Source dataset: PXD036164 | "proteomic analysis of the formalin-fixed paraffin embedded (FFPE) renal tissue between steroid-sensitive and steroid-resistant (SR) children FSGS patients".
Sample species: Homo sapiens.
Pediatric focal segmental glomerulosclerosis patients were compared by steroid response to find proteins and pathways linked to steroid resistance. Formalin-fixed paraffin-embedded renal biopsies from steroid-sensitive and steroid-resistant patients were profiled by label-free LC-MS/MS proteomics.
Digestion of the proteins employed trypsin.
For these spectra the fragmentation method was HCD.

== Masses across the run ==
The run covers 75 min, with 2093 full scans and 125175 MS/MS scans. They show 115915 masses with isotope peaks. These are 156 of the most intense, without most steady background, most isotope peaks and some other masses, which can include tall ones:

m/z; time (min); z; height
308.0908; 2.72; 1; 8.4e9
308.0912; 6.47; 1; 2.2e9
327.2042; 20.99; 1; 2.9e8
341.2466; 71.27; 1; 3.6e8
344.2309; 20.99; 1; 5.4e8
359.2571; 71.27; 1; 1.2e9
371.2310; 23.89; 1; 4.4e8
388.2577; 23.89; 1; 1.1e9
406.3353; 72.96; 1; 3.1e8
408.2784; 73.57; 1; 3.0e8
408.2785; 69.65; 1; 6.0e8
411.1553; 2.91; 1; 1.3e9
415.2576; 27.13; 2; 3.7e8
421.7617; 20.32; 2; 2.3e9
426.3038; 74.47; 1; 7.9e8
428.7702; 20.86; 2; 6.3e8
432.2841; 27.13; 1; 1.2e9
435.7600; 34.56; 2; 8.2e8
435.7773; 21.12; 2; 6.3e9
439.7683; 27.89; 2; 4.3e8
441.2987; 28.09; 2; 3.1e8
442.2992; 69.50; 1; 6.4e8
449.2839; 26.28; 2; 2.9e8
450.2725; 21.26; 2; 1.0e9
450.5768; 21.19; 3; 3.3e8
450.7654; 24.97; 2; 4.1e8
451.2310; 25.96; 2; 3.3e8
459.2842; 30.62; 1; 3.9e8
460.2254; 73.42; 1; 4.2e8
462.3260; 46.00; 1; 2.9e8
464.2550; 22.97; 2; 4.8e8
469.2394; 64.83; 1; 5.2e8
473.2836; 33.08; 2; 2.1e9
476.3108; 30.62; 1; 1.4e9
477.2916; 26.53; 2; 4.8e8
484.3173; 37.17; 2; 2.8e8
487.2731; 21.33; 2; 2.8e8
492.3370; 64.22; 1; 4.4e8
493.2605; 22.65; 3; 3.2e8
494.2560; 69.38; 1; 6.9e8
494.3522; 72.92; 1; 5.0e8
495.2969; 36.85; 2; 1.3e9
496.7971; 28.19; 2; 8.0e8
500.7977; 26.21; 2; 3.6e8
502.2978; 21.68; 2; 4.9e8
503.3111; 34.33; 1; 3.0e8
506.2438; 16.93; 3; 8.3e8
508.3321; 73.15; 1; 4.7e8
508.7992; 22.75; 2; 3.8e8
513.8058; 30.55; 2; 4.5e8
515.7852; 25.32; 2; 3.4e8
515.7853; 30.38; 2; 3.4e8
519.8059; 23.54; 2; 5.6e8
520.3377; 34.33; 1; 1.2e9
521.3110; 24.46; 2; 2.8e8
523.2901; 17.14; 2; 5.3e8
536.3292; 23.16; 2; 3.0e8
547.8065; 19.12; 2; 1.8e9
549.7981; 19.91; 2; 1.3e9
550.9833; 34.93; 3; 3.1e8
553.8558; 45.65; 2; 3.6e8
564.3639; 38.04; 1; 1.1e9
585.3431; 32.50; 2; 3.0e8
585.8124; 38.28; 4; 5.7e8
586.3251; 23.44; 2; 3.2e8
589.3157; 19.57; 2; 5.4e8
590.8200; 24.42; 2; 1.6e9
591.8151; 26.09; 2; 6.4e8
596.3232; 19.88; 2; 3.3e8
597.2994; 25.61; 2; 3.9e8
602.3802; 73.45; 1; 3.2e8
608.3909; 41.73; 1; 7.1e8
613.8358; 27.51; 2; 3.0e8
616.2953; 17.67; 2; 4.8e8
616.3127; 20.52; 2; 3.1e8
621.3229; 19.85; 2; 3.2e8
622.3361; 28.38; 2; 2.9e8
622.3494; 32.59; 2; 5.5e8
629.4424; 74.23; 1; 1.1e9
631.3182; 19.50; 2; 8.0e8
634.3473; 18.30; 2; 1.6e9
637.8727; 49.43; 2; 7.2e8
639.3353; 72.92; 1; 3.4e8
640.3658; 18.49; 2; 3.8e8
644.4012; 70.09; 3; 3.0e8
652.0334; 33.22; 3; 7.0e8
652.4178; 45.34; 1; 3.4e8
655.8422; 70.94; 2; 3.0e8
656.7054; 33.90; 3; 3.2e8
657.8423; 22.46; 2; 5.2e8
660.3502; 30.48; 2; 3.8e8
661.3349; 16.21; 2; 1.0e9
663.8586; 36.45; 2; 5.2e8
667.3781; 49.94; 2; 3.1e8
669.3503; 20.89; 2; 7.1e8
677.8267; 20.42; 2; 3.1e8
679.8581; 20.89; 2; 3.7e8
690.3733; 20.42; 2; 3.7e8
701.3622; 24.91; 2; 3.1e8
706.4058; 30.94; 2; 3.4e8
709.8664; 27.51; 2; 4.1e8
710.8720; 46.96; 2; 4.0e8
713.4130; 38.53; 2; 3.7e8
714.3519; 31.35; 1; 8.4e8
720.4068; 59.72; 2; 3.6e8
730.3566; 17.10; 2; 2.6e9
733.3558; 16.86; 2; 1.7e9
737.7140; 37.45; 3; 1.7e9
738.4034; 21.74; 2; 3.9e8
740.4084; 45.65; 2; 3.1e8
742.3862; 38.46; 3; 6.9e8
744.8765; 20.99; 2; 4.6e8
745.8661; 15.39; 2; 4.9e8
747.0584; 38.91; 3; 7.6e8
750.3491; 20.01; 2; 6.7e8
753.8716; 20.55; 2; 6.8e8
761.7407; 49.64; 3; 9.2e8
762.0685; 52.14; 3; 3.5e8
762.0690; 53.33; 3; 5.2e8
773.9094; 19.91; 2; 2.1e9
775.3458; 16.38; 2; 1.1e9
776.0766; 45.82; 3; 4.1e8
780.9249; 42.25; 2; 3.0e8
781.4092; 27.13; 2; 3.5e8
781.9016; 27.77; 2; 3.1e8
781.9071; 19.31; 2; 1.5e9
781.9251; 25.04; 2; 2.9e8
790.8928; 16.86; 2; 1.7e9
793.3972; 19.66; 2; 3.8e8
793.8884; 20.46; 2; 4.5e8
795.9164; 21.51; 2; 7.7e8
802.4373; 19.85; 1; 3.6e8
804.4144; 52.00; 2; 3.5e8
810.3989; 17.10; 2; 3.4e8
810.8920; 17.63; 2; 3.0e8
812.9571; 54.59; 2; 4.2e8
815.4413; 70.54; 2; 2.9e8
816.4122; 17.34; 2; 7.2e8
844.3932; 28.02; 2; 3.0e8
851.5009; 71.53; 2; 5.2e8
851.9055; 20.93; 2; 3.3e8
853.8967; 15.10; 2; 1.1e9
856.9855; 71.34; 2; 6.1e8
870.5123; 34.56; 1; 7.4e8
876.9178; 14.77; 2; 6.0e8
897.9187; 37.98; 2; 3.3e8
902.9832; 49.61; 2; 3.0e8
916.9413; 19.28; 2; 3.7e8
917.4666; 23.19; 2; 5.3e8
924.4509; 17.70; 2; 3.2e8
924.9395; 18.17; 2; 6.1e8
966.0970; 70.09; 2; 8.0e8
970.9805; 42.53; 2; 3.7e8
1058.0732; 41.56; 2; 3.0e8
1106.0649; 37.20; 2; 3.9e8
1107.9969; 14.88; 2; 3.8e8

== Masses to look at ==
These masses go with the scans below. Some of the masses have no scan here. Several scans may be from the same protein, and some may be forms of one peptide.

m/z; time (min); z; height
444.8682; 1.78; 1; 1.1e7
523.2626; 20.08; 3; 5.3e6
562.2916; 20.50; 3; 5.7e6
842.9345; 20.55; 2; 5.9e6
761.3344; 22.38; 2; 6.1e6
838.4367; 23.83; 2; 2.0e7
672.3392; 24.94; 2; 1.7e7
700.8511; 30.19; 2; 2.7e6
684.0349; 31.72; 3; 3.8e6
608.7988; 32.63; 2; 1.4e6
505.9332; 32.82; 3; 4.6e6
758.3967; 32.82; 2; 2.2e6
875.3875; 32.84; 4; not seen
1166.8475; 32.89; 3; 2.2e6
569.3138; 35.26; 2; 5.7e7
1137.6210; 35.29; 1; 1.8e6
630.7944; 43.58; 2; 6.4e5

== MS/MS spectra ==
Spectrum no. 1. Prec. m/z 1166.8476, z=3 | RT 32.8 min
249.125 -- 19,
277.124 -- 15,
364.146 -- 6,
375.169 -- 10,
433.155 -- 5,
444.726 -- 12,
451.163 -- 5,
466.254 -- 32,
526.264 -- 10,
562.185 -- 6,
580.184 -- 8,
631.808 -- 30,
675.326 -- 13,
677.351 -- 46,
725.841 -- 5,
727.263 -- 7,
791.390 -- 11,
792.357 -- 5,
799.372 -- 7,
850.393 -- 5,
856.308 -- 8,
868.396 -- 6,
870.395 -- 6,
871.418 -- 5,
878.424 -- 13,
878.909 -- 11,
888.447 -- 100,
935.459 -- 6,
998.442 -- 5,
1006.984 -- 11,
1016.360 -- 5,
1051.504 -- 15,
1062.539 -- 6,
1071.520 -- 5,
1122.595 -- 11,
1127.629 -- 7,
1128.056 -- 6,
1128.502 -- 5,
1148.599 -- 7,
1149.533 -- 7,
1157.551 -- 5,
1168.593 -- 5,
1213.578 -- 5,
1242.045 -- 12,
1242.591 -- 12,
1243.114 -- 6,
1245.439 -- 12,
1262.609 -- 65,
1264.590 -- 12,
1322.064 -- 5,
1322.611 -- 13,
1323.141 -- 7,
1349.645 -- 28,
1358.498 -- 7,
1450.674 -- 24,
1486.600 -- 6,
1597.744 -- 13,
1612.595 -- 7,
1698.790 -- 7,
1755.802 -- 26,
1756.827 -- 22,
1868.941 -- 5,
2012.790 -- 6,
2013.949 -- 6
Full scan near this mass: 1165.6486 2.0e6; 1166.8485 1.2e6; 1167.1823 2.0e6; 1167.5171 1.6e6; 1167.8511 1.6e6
Likeliest peptide: FESSM[Oxidation]EEC[Carbamidomethyl]GGDLQGSIGTFTSPNYPNPNPHGR (0.99)
Assigned peaks: 888.447: y8; 1262.609: y11; 677.351: y6; 466.254: y4; 631.808: y11++; 1349.645: y12; 1755.802: y16; 1450.674: y13; 249.125: a2; 277.124: b2; 1051.504: y9; 675.326: y12++; 878.424: y16++; 1597.744: y14; 444.726: y8++; 791.390: y7; 1006.984: y19++; 526.264: y9++; 375.169: int. PNY; 856.308: b7; 799.372: y14++; 1612.595: b15-H2O; 1358.498: b12; 727.263: b6; 1698.790: y15; 364.146: b3; 725.841: y13++; 871.418: y8-NH3; 1868.941: y17; 1213.578: y23++

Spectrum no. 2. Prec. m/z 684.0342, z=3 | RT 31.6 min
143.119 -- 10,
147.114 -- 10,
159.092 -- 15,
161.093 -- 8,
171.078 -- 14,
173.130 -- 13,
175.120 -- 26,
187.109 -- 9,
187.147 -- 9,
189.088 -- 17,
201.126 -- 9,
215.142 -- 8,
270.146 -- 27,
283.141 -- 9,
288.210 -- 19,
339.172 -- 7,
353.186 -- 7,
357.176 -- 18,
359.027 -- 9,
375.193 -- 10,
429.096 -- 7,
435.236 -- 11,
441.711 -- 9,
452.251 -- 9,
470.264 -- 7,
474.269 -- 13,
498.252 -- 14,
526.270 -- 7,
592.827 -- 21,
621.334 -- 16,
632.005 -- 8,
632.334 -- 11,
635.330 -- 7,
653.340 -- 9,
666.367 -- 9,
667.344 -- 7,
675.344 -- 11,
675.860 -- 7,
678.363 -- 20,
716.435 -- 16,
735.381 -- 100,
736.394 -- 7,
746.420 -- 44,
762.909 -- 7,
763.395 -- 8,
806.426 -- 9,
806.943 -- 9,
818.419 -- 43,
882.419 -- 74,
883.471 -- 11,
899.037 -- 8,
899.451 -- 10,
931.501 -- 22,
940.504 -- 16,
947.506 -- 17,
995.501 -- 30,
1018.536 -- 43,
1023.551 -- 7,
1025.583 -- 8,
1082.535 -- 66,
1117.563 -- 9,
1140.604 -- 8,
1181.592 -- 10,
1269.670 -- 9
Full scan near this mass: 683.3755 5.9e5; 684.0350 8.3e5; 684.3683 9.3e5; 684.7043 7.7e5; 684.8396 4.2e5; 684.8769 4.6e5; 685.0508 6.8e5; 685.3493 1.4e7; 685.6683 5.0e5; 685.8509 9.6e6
Likeliest peptide: [Carbamidomethyl]-VPGQSGVVESIGHPTLPYR (0.85)
Assigned peaks: 746.420: y6; 175.120: y1; 678.363: precursor-NH3+++; 947.506: y18++; 940.504: y8; 632.334: y5-NH3; 883.471: y7; 435.236: y3; 806.426: y15++; 1269.670: y11; 283.141: int. PGQ; 1140.604: y10; 763.395: b8-H2O; 762.909: y14++; 675.860: y12-H2O++; 635.330: y11++; 526.270: b5

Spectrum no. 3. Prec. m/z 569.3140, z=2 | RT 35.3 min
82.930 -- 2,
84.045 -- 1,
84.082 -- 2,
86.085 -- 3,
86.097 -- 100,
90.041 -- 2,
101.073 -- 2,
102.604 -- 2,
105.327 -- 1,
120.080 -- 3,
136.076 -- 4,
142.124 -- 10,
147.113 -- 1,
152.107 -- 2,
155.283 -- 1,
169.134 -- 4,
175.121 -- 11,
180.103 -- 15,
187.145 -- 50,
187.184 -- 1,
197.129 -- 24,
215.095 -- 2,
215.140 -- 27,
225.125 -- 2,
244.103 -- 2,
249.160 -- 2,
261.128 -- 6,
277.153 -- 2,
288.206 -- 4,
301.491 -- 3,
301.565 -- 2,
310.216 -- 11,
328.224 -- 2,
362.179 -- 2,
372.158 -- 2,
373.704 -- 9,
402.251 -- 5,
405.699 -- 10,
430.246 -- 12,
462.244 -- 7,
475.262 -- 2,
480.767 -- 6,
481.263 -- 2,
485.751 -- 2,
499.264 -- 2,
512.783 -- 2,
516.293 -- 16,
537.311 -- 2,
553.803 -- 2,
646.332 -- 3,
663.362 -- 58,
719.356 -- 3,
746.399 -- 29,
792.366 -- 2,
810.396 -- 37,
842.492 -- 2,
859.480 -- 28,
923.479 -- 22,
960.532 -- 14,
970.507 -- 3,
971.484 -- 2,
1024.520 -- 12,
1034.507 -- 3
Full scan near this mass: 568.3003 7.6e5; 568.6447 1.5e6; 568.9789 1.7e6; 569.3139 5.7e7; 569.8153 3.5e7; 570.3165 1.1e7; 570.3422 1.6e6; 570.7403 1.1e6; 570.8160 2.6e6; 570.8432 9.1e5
Likeliest peptide: ITLM[Oxidation]FNNLR (0.99)
Assigned peaks: 86.097: Imm-L/I; 663.362: y5; 187.145: a2; 810.396: y6; 746.399: y6-CH4SO; 859.480: y7-CH4SO; 215.140: b2; 197.129: b2-H2O; 923.479: y7; 516.293: y4; 960.532: y8-CH4SO; 1024.520: y8; 430.246: y7-CH4SO++; 175.121: y1; 310.216: b3-H2O; 405.699: y6++; 373.704: y6-CH4SO++; 462.244: y7++; 261.128: int. LM[Oxidation]; 402.251: y3; 288.206: y2; 120.080: Imm-F; 646.332: y5-NH3; 719.356: b6-NH3; 328.224: b3; 537.311: precursor-CH4SO++; 362.179: int. TLM[Oxidation]; 499.264: y4-NH3; 475.262: b4

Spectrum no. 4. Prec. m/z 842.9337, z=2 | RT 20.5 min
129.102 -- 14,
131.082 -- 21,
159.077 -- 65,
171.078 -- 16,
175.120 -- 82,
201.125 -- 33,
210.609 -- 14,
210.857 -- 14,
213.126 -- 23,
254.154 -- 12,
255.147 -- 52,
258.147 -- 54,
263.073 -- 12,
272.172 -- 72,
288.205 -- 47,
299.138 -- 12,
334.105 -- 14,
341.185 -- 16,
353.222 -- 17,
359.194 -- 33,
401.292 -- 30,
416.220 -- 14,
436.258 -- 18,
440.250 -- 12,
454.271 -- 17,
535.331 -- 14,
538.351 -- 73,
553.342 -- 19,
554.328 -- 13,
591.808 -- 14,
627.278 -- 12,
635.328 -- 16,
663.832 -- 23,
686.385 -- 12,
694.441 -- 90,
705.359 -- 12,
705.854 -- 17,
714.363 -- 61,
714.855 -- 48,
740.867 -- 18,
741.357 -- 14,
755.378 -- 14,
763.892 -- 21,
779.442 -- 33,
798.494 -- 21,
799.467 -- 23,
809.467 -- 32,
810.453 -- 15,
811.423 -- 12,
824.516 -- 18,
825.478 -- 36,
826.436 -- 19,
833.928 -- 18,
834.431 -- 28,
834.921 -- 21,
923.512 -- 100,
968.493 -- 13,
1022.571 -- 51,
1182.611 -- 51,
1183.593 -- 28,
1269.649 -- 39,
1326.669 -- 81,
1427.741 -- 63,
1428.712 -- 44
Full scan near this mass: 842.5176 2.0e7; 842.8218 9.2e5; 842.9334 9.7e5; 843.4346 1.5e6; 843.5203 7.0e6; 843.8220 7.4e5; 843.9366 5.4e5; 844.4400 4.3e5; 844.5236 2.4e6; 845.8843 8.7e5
Likeliest peptide: SAVTGSC[Carbamidomethyl]VNDGVHIIR (0.99)
Assigned peaks: 923.512: y8; 694.441: y6; 175.120: y1; 1326.669: y12; 538.351: y4; 159.077: b2; 714.363: y13++; 258.147: b3; 1022.571: y9; 1182.611: y10; 288.205: y2; 1269.649: y11; 201.125: int. VT; 359.194: b4; 809.467: y7; 401.292: y3; 834.431: precursor-NH3++; 663.832: y12++; 131.082: a2; 763.892: y14++; 833.928: precursor-H2O++; 705.854: y13-NH3++; 341.185: b4-H2O; 635.328: y11++; 416.220: b5; 591.808: y10++; 755.378: y14-NH3++; 705.359: y13-H2O++

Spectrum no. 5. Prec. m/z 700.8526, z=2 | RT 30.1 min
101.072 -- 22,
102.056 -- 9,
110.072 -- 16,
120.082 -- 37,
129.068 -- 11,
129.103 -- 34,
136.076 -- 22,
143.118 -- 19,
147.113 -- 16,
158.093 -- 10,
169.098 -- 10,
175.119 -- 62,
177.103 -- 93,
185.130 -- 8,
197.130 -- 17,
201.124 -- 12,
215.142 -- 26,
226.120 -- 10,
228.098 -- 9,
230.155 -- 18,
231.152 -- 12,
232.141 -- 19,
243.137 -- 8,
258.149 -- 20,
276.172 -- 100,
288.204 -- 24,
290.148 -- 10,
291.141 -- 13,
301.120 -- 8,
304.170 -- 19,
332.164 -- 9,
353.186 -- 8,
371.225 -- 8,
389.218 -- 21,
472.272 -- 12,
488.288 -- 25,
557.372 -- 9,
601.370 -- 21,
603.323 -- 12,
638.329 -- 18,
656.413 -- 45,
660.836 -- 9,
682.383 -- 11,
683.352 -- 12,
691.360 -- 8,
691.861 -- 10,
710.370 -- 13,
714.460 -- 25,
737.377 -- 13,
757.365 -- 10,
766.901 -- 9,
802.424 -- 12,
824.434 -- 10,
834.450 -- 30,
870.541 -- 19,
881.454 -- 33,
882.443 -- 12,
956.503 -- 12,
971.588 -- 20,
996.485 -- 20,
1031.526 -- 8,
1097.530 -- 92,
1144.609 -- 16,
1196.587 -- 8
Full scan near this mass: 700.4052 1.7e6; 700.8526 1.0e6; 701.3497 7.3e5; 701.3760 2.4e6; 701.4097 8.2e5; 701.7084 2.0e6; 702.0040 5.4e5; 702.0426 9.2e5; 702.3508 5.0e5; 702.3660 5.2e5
Likeliest peptide: [Carbamidomethyl]-FVTDGSVTASGFR (0.80)
Assigned peaks: 276.172: a2; 177.103: a1; 1097.530: y11; 175.119: y1; 120.082: Imm-F; 881.454: y9; 996.485: y10; 304.170: b2; 638.329: y6; 824.434: y8; 158.093: y1-NH3; 1196.587: y12

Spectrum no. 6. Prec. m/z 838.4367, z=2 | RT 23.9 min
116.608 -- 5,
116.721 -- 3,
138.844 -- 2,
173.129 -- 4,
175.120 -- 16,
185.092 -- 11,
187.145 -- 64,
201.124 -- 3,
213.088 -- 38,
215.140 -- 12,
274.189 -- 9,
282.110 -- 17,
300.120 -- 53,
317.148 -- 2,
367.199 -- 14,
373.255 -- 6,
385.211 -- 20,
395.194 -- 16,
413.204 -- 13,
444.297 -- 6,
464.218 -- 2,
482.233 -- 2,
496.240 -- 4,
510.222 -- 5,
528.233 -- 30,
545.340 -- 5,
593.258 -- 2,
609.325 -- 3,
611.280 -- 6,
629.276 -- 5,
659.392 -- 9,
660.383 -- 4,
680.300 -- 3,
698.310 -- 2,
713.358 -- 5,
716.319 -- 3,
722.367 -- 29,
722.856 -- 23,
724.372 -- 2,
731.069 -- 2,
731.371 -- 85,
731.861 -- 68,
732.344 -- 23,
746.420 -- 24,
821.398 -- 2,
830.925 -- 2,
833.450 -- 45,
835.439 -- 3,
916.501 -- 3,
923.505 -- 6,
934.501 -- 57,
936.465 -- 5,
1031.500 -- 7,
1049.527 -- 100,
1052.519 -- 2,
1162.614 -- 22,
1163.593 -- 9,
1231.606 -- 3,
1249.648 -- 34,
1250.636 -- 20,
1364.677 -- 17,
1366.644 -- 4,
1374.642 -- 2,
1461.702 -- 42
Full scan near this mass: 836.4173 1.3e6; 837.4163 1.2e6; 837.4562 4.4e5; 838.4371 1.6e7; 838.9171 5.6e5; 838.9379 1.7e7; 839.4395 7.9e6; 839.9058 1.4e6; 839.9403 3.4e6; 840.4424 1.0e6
Likeliest peptide: TIPDSIDTSSNTAVVR (0.99)
Assigned peaks: 1049.527: y10; 731.371: y14++; 187.145: a2; 934.501: y9; 300.120: int. PDS; 833.450: y8; 213.088: int. PD; 1249.648: y12; 528.233: int. PDSID; 722.367: y14-H2O++; 746.420: y7; 722.856: y14-NH3++; 1162.614: y11; 1364.677: y13; 282.110: int. PDS-H2O; 175.120: y1; 413.204: int. IPDS; 215.140: b2; 185.092: int. PD-CO; 659.392: y6; 274.189: y2; 373.255: y3; 444.297: y4; 545.340: y5; 173.129: int. SI-CO; 496.240: b5-H2O; 916.501: y9-H2O; 609.325: b6-H2O; 201.124: int. SI

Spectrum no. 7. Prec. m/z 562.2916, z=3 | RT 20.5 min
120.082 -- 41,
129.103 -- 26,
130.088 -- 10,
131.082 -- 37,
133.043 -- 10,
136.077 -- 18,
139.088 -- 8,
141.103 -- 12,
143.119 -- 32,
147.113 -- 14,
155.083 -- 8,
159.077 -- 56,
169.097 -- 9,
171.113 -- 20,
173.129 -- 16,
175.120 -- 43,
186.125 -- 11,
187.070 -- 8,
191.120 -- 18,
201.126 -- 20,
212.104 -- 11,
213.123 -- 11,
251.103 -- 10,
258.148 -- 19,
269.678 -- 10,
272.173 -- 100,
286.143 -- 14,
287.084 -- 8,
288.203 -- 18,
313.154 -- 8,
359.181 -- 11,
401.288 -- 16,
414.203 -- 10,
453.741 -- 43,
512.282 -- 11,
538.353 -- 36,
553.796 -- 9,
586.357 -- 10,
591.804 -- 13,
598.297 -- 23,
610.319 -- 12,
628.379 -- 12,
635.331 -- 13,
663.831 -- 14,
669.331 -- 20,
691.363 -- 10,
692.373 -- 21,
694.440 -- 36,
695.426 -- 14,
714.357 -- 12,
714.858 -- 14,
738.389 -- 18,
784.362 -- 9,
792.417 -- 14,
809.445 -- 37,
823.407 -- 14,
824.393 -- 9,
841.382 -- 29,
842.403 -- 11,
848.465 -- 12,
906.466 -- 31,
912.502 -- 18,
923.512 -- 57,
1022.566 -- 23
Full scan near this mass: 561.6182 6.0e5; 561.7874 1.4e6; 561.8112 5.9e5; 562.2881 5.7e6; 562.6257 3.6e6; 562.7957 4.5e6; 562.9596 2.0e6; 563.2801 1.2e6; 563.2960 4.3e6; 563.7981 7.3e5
Same neutral mass as scan 4, at another charge and at about the same time. The peaks in common include scan 4's y4, y6, y8, y9, y10++, y11++, y12++ and y13++.
Likeliest peptide: SAVTGSC[Carbamidomethyl]VNDGVHIIR (0.99)
Assigned peaks: 923.512: y8; 159.077: b2; 453.741: y8-NH3++; 175.120: y1; 131.082: a2; 694.440: y6; 538.353: y4; 906.466: y8-NH3; 1022.566: y9; 258.148: b3; 288.203: y2; 401.288: y3; 663.831: y12++; 714.858: y13++ isotope; 591.804: y10++; 635.331: y11++; 714.357: y13++; 133.043: Imm-C(cam); 269.678: y4++

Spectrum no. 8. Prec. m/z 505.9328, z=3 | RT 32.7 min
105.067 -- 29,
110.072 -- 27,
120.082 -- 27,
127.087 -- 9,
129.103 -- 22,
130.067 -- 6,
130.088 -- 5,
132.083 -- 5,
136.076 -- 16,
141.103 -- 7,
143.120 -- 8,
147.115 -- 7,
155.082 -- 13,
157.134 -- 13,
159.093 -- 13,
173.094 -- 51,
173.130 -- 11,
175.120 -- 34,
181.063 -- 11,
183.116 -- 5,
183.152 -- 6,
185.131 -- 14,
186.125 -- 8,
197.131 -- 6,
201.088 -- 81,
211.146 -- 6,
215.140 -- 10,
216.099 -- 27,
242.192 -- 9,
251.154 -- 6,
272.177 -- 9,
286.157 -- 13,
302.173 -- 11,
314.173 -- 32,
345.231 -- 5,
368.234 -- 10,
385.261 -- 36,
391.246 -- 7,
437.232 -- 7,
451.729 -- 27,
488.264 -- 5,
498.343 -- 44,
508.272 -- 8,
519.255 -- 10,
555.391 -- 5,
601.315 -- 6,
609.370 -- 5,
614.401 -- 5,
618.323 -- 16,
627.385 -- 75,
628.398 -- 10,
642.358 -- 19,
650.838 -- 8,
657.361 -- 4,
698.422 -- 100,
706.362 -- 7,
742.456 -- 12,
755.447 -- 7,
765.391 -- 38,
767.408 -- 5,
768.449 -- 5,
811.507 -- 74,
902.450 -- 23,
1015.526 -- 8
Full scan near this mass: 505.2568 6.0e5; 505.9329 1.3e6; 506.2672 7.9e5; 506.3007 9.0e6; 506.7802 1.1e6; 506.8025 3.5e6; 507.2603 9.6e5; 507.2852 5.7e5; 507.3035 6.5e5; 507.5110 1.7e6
Likeliest peptide: SQVWIHFVTNER (0.99)
Assigned peaks: 765.391: y6; 175.120: y1; 216.099: b2; 120.082: Imm-F; 451.729: y7++; 110.072: Imm-H; 902.450: y7; 618.323: y5; 159.093: Imm-W; 519.255: y4; 508.272: y8++; 437.232: int. WIH; 706.362: y11-NH3++; 601.315: y9++

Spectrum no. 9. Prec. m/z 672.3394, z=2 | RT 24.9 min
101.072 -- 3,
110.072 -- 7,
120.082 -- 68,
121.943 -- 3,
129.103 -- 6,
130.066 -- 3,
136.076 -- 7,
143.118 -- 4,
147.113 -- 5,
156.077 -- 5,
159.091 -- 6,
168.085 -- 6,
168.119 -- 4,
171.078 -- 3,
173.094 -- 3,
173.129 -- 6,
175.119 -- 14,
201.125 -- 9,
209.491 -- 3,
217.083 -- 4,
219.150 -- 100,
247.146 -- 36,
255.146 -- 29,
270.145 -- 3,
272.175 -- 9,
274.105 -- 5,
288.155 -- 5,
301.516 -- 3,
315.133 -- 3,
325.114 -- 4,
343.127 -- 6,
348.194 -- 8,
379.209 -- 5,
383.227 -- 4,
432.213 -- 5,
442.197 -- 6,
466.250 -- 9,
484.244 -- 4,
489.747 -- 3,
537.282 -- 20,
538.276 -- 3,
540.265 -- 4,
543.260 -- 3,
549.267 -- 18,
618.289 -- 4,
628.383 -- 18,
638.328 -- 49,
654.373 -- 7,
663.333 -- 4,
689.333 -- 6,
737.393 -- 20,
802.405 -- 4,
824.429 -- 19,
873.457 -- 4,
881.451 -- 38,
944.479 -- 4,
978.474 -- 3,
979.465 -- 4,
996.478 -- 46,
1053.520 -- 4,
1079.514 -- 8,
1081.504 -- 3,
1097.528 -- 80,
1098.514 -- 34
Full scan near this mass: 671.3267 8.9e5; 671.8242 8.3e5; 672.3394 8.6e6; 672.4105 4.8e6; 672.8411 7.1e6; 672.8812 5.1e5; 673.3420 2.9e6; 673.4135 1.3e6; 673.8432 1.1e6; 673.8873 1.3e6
Likeliest peptide: FVTDGSVTASGFR (0.99)
Assigned peaks: 219.150: a2; 1097.528: y11; 120.082: Imm-F; 638.328: y6; 996.478: y10; 881.451: y9; 247.146: b2; 737.393: y7; 537.282: y5; 824.429: y8; 549.267: y11++; 175.119: y1; 201.125: int. VT; 466.250: y4; 1079.514: y11-H2O; 348.194: b3; 173.129: int. VT-CO; 379.209: y3; 288.155: int. SVT; 274.105: int. TDG; 979.465: y10-NH3; 540.265: y11-H2O++; 663.333: precursor-H2O++; 217.083: int. TD; 270.145: int. SVT-H2O; 978.474: y10-H2O; 173.094: int. TA

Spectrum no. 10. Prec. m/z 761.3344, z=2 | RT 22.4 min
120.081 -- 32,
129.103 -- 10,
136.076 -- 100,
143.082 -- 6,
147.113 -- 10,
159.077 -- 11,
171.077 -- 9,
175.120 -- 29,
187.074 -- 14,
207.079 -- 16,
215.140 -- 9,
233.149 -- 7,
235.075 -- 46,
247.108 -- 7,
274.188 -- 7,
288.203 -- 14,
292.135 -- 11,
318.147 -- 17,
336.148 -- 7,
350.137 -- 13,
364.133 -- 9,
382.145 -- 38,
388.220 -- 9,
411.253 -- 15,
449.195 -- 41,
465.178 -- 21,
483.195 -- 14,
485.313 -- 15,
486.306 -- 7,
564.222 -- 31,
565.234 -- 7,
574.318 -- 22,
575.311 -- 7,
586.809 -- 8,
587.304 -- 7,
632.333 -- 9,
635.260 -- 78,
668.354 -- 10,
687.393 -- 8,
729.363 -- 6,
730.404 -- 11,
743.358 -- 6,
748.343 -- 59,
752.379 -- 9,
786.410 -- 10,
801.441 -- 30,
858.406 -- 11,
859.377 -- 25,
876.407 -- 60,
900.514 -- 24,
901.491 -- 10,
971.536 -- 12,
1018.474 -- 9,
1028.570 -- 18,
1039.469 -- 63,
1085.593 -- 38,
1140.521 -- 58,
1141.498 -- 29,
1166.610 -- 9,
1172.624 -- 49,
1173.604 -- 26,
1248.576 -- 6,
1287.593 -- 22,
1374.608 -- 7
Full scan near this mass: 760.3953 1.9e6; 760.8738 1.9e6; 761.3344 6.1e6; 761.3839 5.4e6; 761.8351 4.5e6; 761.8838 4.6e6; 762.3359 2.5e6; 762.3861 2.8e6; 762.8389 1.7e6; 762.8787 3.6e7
Likeliest peptide: M[Oxidation]SFTYQIADC[Carbamidomethyl]NR (0.99)
Assigned peaks: 136.076: Imm-Y; 635.260: y5; 1039.469: y8; 876.407: y7; 748.343: y6; 1140.521: y9; 235.075: b2; 449.195: y3; 382.145: b3; 120.081: Imm-F; 564.222: y4; 175.120: y1; 859.377: y7-NH3; 1287.593: y10; 465.178: b4-H2O; 318.147: b3-CH4SO; 207.079: a2; 483.195: b4; 858.406: y7-H2O; 364.133: b3-H2O; 171.077: b2-CH4SO; 1374.608: y11
Probable co-eluting peptide: DAYSGGAVNLYHVR/2 at m/z 761.38, with 187.074: b2; 274.188: y2; 350.137: b3; 687.393: y5; 801.441: y6; 900.514: y7; 1028.570: y9; 1085.593: y10; 1172.624: y11; 1248.576: b12

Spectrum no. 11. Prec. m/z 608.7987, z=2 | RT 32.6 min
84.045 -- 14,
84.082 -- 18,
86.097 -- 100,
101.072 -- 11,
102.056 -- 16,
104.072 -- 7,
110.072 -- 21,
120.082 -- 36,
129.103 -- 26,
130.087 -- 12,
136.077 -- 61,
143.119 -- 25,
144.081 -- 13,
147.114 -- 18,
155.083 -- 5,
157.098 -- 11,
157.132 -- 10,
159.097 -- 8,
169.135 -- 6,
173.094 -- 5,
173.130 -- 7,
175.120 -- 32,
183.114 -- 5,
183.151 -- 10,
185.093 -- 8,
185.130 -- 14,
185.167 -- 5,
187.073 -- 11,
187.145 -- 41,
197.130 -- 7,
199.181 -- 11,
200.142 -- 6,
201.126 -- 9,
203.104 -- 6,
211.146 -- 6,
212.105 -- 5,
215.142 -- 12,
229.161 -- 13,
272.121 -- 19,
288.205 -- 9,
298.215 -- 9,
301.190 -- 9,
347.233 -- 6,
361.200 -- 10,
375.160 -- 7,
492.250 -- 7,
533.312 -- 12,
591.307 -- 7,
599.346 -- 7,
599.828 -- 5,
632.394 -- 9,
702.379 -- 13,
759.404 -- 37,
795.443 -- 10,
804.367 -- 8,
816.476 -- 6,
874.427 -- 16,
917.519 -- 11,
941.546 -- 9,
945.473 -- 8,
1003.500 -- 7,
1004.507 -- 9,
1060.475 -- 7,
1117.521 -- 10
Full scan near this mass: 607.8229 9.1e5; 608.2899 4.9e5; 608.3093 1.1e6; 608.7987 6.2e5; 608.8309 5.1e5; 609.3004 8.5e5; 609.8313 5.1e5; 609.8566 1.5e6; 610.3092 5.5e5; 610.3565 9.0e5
Likeliest peptide: VGDADGPLMWR (0.99)
Assigned peaks: 86.097: Imm-L/I; 759.404: y6; 175.120: y1; 129.103: a2; 272.121: b3; 874.427: y7; 702.379: y5; 157.098: b2; 361.200: y2; 1117.521: y10; 945.473: y8; 492.250: y3; 1060.475: y9

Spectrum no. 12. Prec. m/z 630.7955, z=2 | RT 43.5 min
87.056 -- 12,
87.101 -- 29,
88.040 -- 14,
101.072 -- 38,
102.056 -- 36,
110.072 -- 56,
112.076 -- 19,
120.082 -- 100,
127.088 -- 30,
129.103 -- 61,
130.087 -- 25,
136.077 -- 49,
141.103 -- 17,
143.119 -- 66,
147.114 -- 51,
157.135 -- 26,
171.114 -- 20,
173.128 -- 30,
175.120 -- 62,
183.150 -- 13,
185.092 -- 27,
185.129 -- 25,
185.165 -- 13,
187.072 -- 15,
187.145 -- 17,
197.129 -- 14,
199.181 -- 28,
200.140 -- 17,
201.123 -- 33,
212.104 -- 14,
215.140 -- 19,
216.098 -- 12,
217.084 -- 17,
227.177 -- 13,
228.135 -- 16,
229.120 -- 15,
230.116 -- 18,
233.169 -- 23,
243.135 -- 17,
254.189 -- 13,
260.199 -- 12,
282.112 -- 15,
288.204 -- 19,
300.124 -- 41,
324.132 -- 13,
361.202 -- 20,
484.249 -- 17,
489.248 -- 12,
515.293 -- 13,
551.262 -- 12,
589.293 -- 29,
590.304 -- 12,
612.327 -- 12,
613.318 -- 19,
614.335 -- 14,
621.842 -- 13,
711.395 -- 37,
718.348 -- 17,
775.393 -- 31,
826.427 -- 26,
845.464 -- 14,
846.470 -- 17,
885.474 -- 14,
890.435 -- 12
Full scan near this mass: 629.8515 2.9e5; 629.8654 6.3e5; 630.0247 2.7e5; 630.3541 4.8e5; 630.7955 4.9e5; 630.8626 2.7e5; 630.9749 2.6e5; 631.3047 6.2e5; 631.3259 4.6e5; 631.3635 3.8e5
Likeliest peptide: [Formyl]-VGDADGPLM[Oxidation]WR (0.30); alternatively [Formyl]-VGDADGP[Oxidation]LMWR (0.05)
The doubt is over which residue is modified.
Assigned peaks for the leading candidate: 175.120: y1; 300.124: b3; 711.395: y6-CH4SO; 775.393: y6; 185.092: b2; 826.427: y7-CH4SO; 361.202: y2; 282.112: b3-H2O; 88.040: Imm-D; 890.435: y7

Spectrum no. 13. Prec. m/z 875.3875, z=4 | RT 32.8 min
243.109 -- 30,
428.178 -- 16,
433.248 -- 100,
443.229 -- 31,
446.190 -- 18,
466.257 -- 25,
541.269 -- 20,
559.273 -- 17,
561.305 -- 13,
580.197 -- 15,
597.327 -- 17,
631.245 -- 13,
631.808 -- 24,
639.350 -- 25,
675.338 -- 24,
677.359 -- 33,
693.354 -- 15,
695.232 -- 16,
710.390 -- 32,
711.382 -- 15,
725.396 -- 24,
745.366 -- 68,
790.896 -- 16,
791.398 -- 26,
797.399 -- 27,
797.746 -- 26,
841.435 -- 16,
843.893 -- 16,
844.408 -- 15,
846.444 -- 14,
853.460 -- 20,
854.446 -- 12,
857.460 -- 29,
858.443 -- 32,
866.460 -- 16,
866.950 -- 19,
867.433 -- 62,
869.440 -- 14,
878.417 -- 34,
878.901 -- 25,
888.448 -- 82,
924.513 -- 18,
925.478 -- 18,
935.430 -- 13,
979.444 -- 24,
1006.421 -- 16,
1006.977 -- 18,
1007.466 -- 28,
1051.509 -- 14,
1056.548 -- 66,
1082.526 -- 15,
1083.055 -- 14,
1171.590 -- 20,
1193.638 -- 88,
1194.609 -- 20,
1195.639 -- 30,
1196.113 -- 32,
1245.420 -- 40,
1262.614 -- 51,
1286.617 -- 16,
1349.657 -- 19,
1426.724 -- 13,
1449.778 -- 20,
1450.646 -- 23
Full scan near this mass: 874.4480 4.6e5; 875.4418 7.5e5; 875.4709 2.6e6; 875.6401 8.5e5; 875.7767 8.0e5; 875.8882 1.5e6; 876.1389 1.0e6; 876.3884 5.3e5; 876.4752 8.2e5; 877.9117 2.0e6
Same neutral mass as scan 1, at another charge and at about the same time. Shared peaks include that scan's y8, y9, y11, y11++, y12, y12++, y16++ and y19++.
Likeliest peptide: FESSM[Oxidation]EEC[Carbamidomethyl]GGDLQGSIGTFTSPNYPNPNPHGR (0.90)
Assigned peaks: 888.448: y8; 1262.614: y11; 1245.420: b11; 878.417: y16++; 677.359: y6; 791.398: y7; 466.257: y4; 631.808: y11++; 675.338: y12++; 1349.657: y12; 1006.977: y19++; 580.197: b5-H2O; 1051.509: y9

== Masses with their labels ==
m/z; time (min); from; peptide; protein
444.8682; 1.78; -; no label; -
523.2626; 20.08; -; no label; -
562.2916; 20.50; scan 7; SAVTGSC[Carbamidomethyl]VNDGVHIIR; CUBN
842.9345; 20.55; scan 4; SAVTGSC[Carbamidomethyl]VNDGVHIIR; CUBN
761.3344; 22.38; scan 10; M[Oxidation]SFTYQIADC[Carbamidomethyl]NR; CUBN
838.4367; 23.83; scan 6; TIPDSIDTSSNTAVVR; CUBN
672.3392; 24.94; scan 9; FVTDGSVTASGFR; CUBN
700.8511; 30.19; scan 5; [Carbamidomethyl]-FVTDGSVTASGFR (uncertain); CUBN, if the peptide is right
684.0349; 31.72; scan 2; [Carbamidomethyl]-VPGQSGVVESIGHPTLPYR; CUBN
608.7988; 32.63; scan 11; VGDADGPLMWR; CUBN
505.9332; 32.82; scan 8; SQVWIHFVTNER; CUBN
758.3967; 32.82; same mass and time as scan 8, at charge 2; SQVWIHFVTNER; CUBN
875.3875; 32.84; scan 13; FESSM[Oxidation]EEC[Carbamidomethyl]GGDLQGSIGTFTSPNYPNPNPHGR; CUBN
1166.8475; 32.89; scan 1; FESSM[Oxidation]EEC[Carbamidomethyl]GGDLQGSIGTFTSPNYPNPNPHGR; CUBN
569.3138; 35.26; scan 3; ITLM[Oxidation]FNNLR; CUBN
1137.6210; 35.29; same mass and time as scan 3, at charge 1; ITLM[Oxidation]FNNLR; CUBN
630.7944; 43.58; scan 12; [Formyl]-VGDADGPLM[Oxidation]WR (only a guess); CUBN, if the peptide is right

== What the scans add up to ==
- Scans 1, 2, 3, 4, 6, 7, 8, 9, 10, 11 and 13: 9 peptides of Cubilin (CUBN, O60494). These scans cover residues 2340-2358, 2414-2442, 2445-2476, 2490-2498, 2637-2647, 2663-2674, 2971-2986 and 3386-3397 of its 3623 residues. Scans 5 and 12 may belong here too.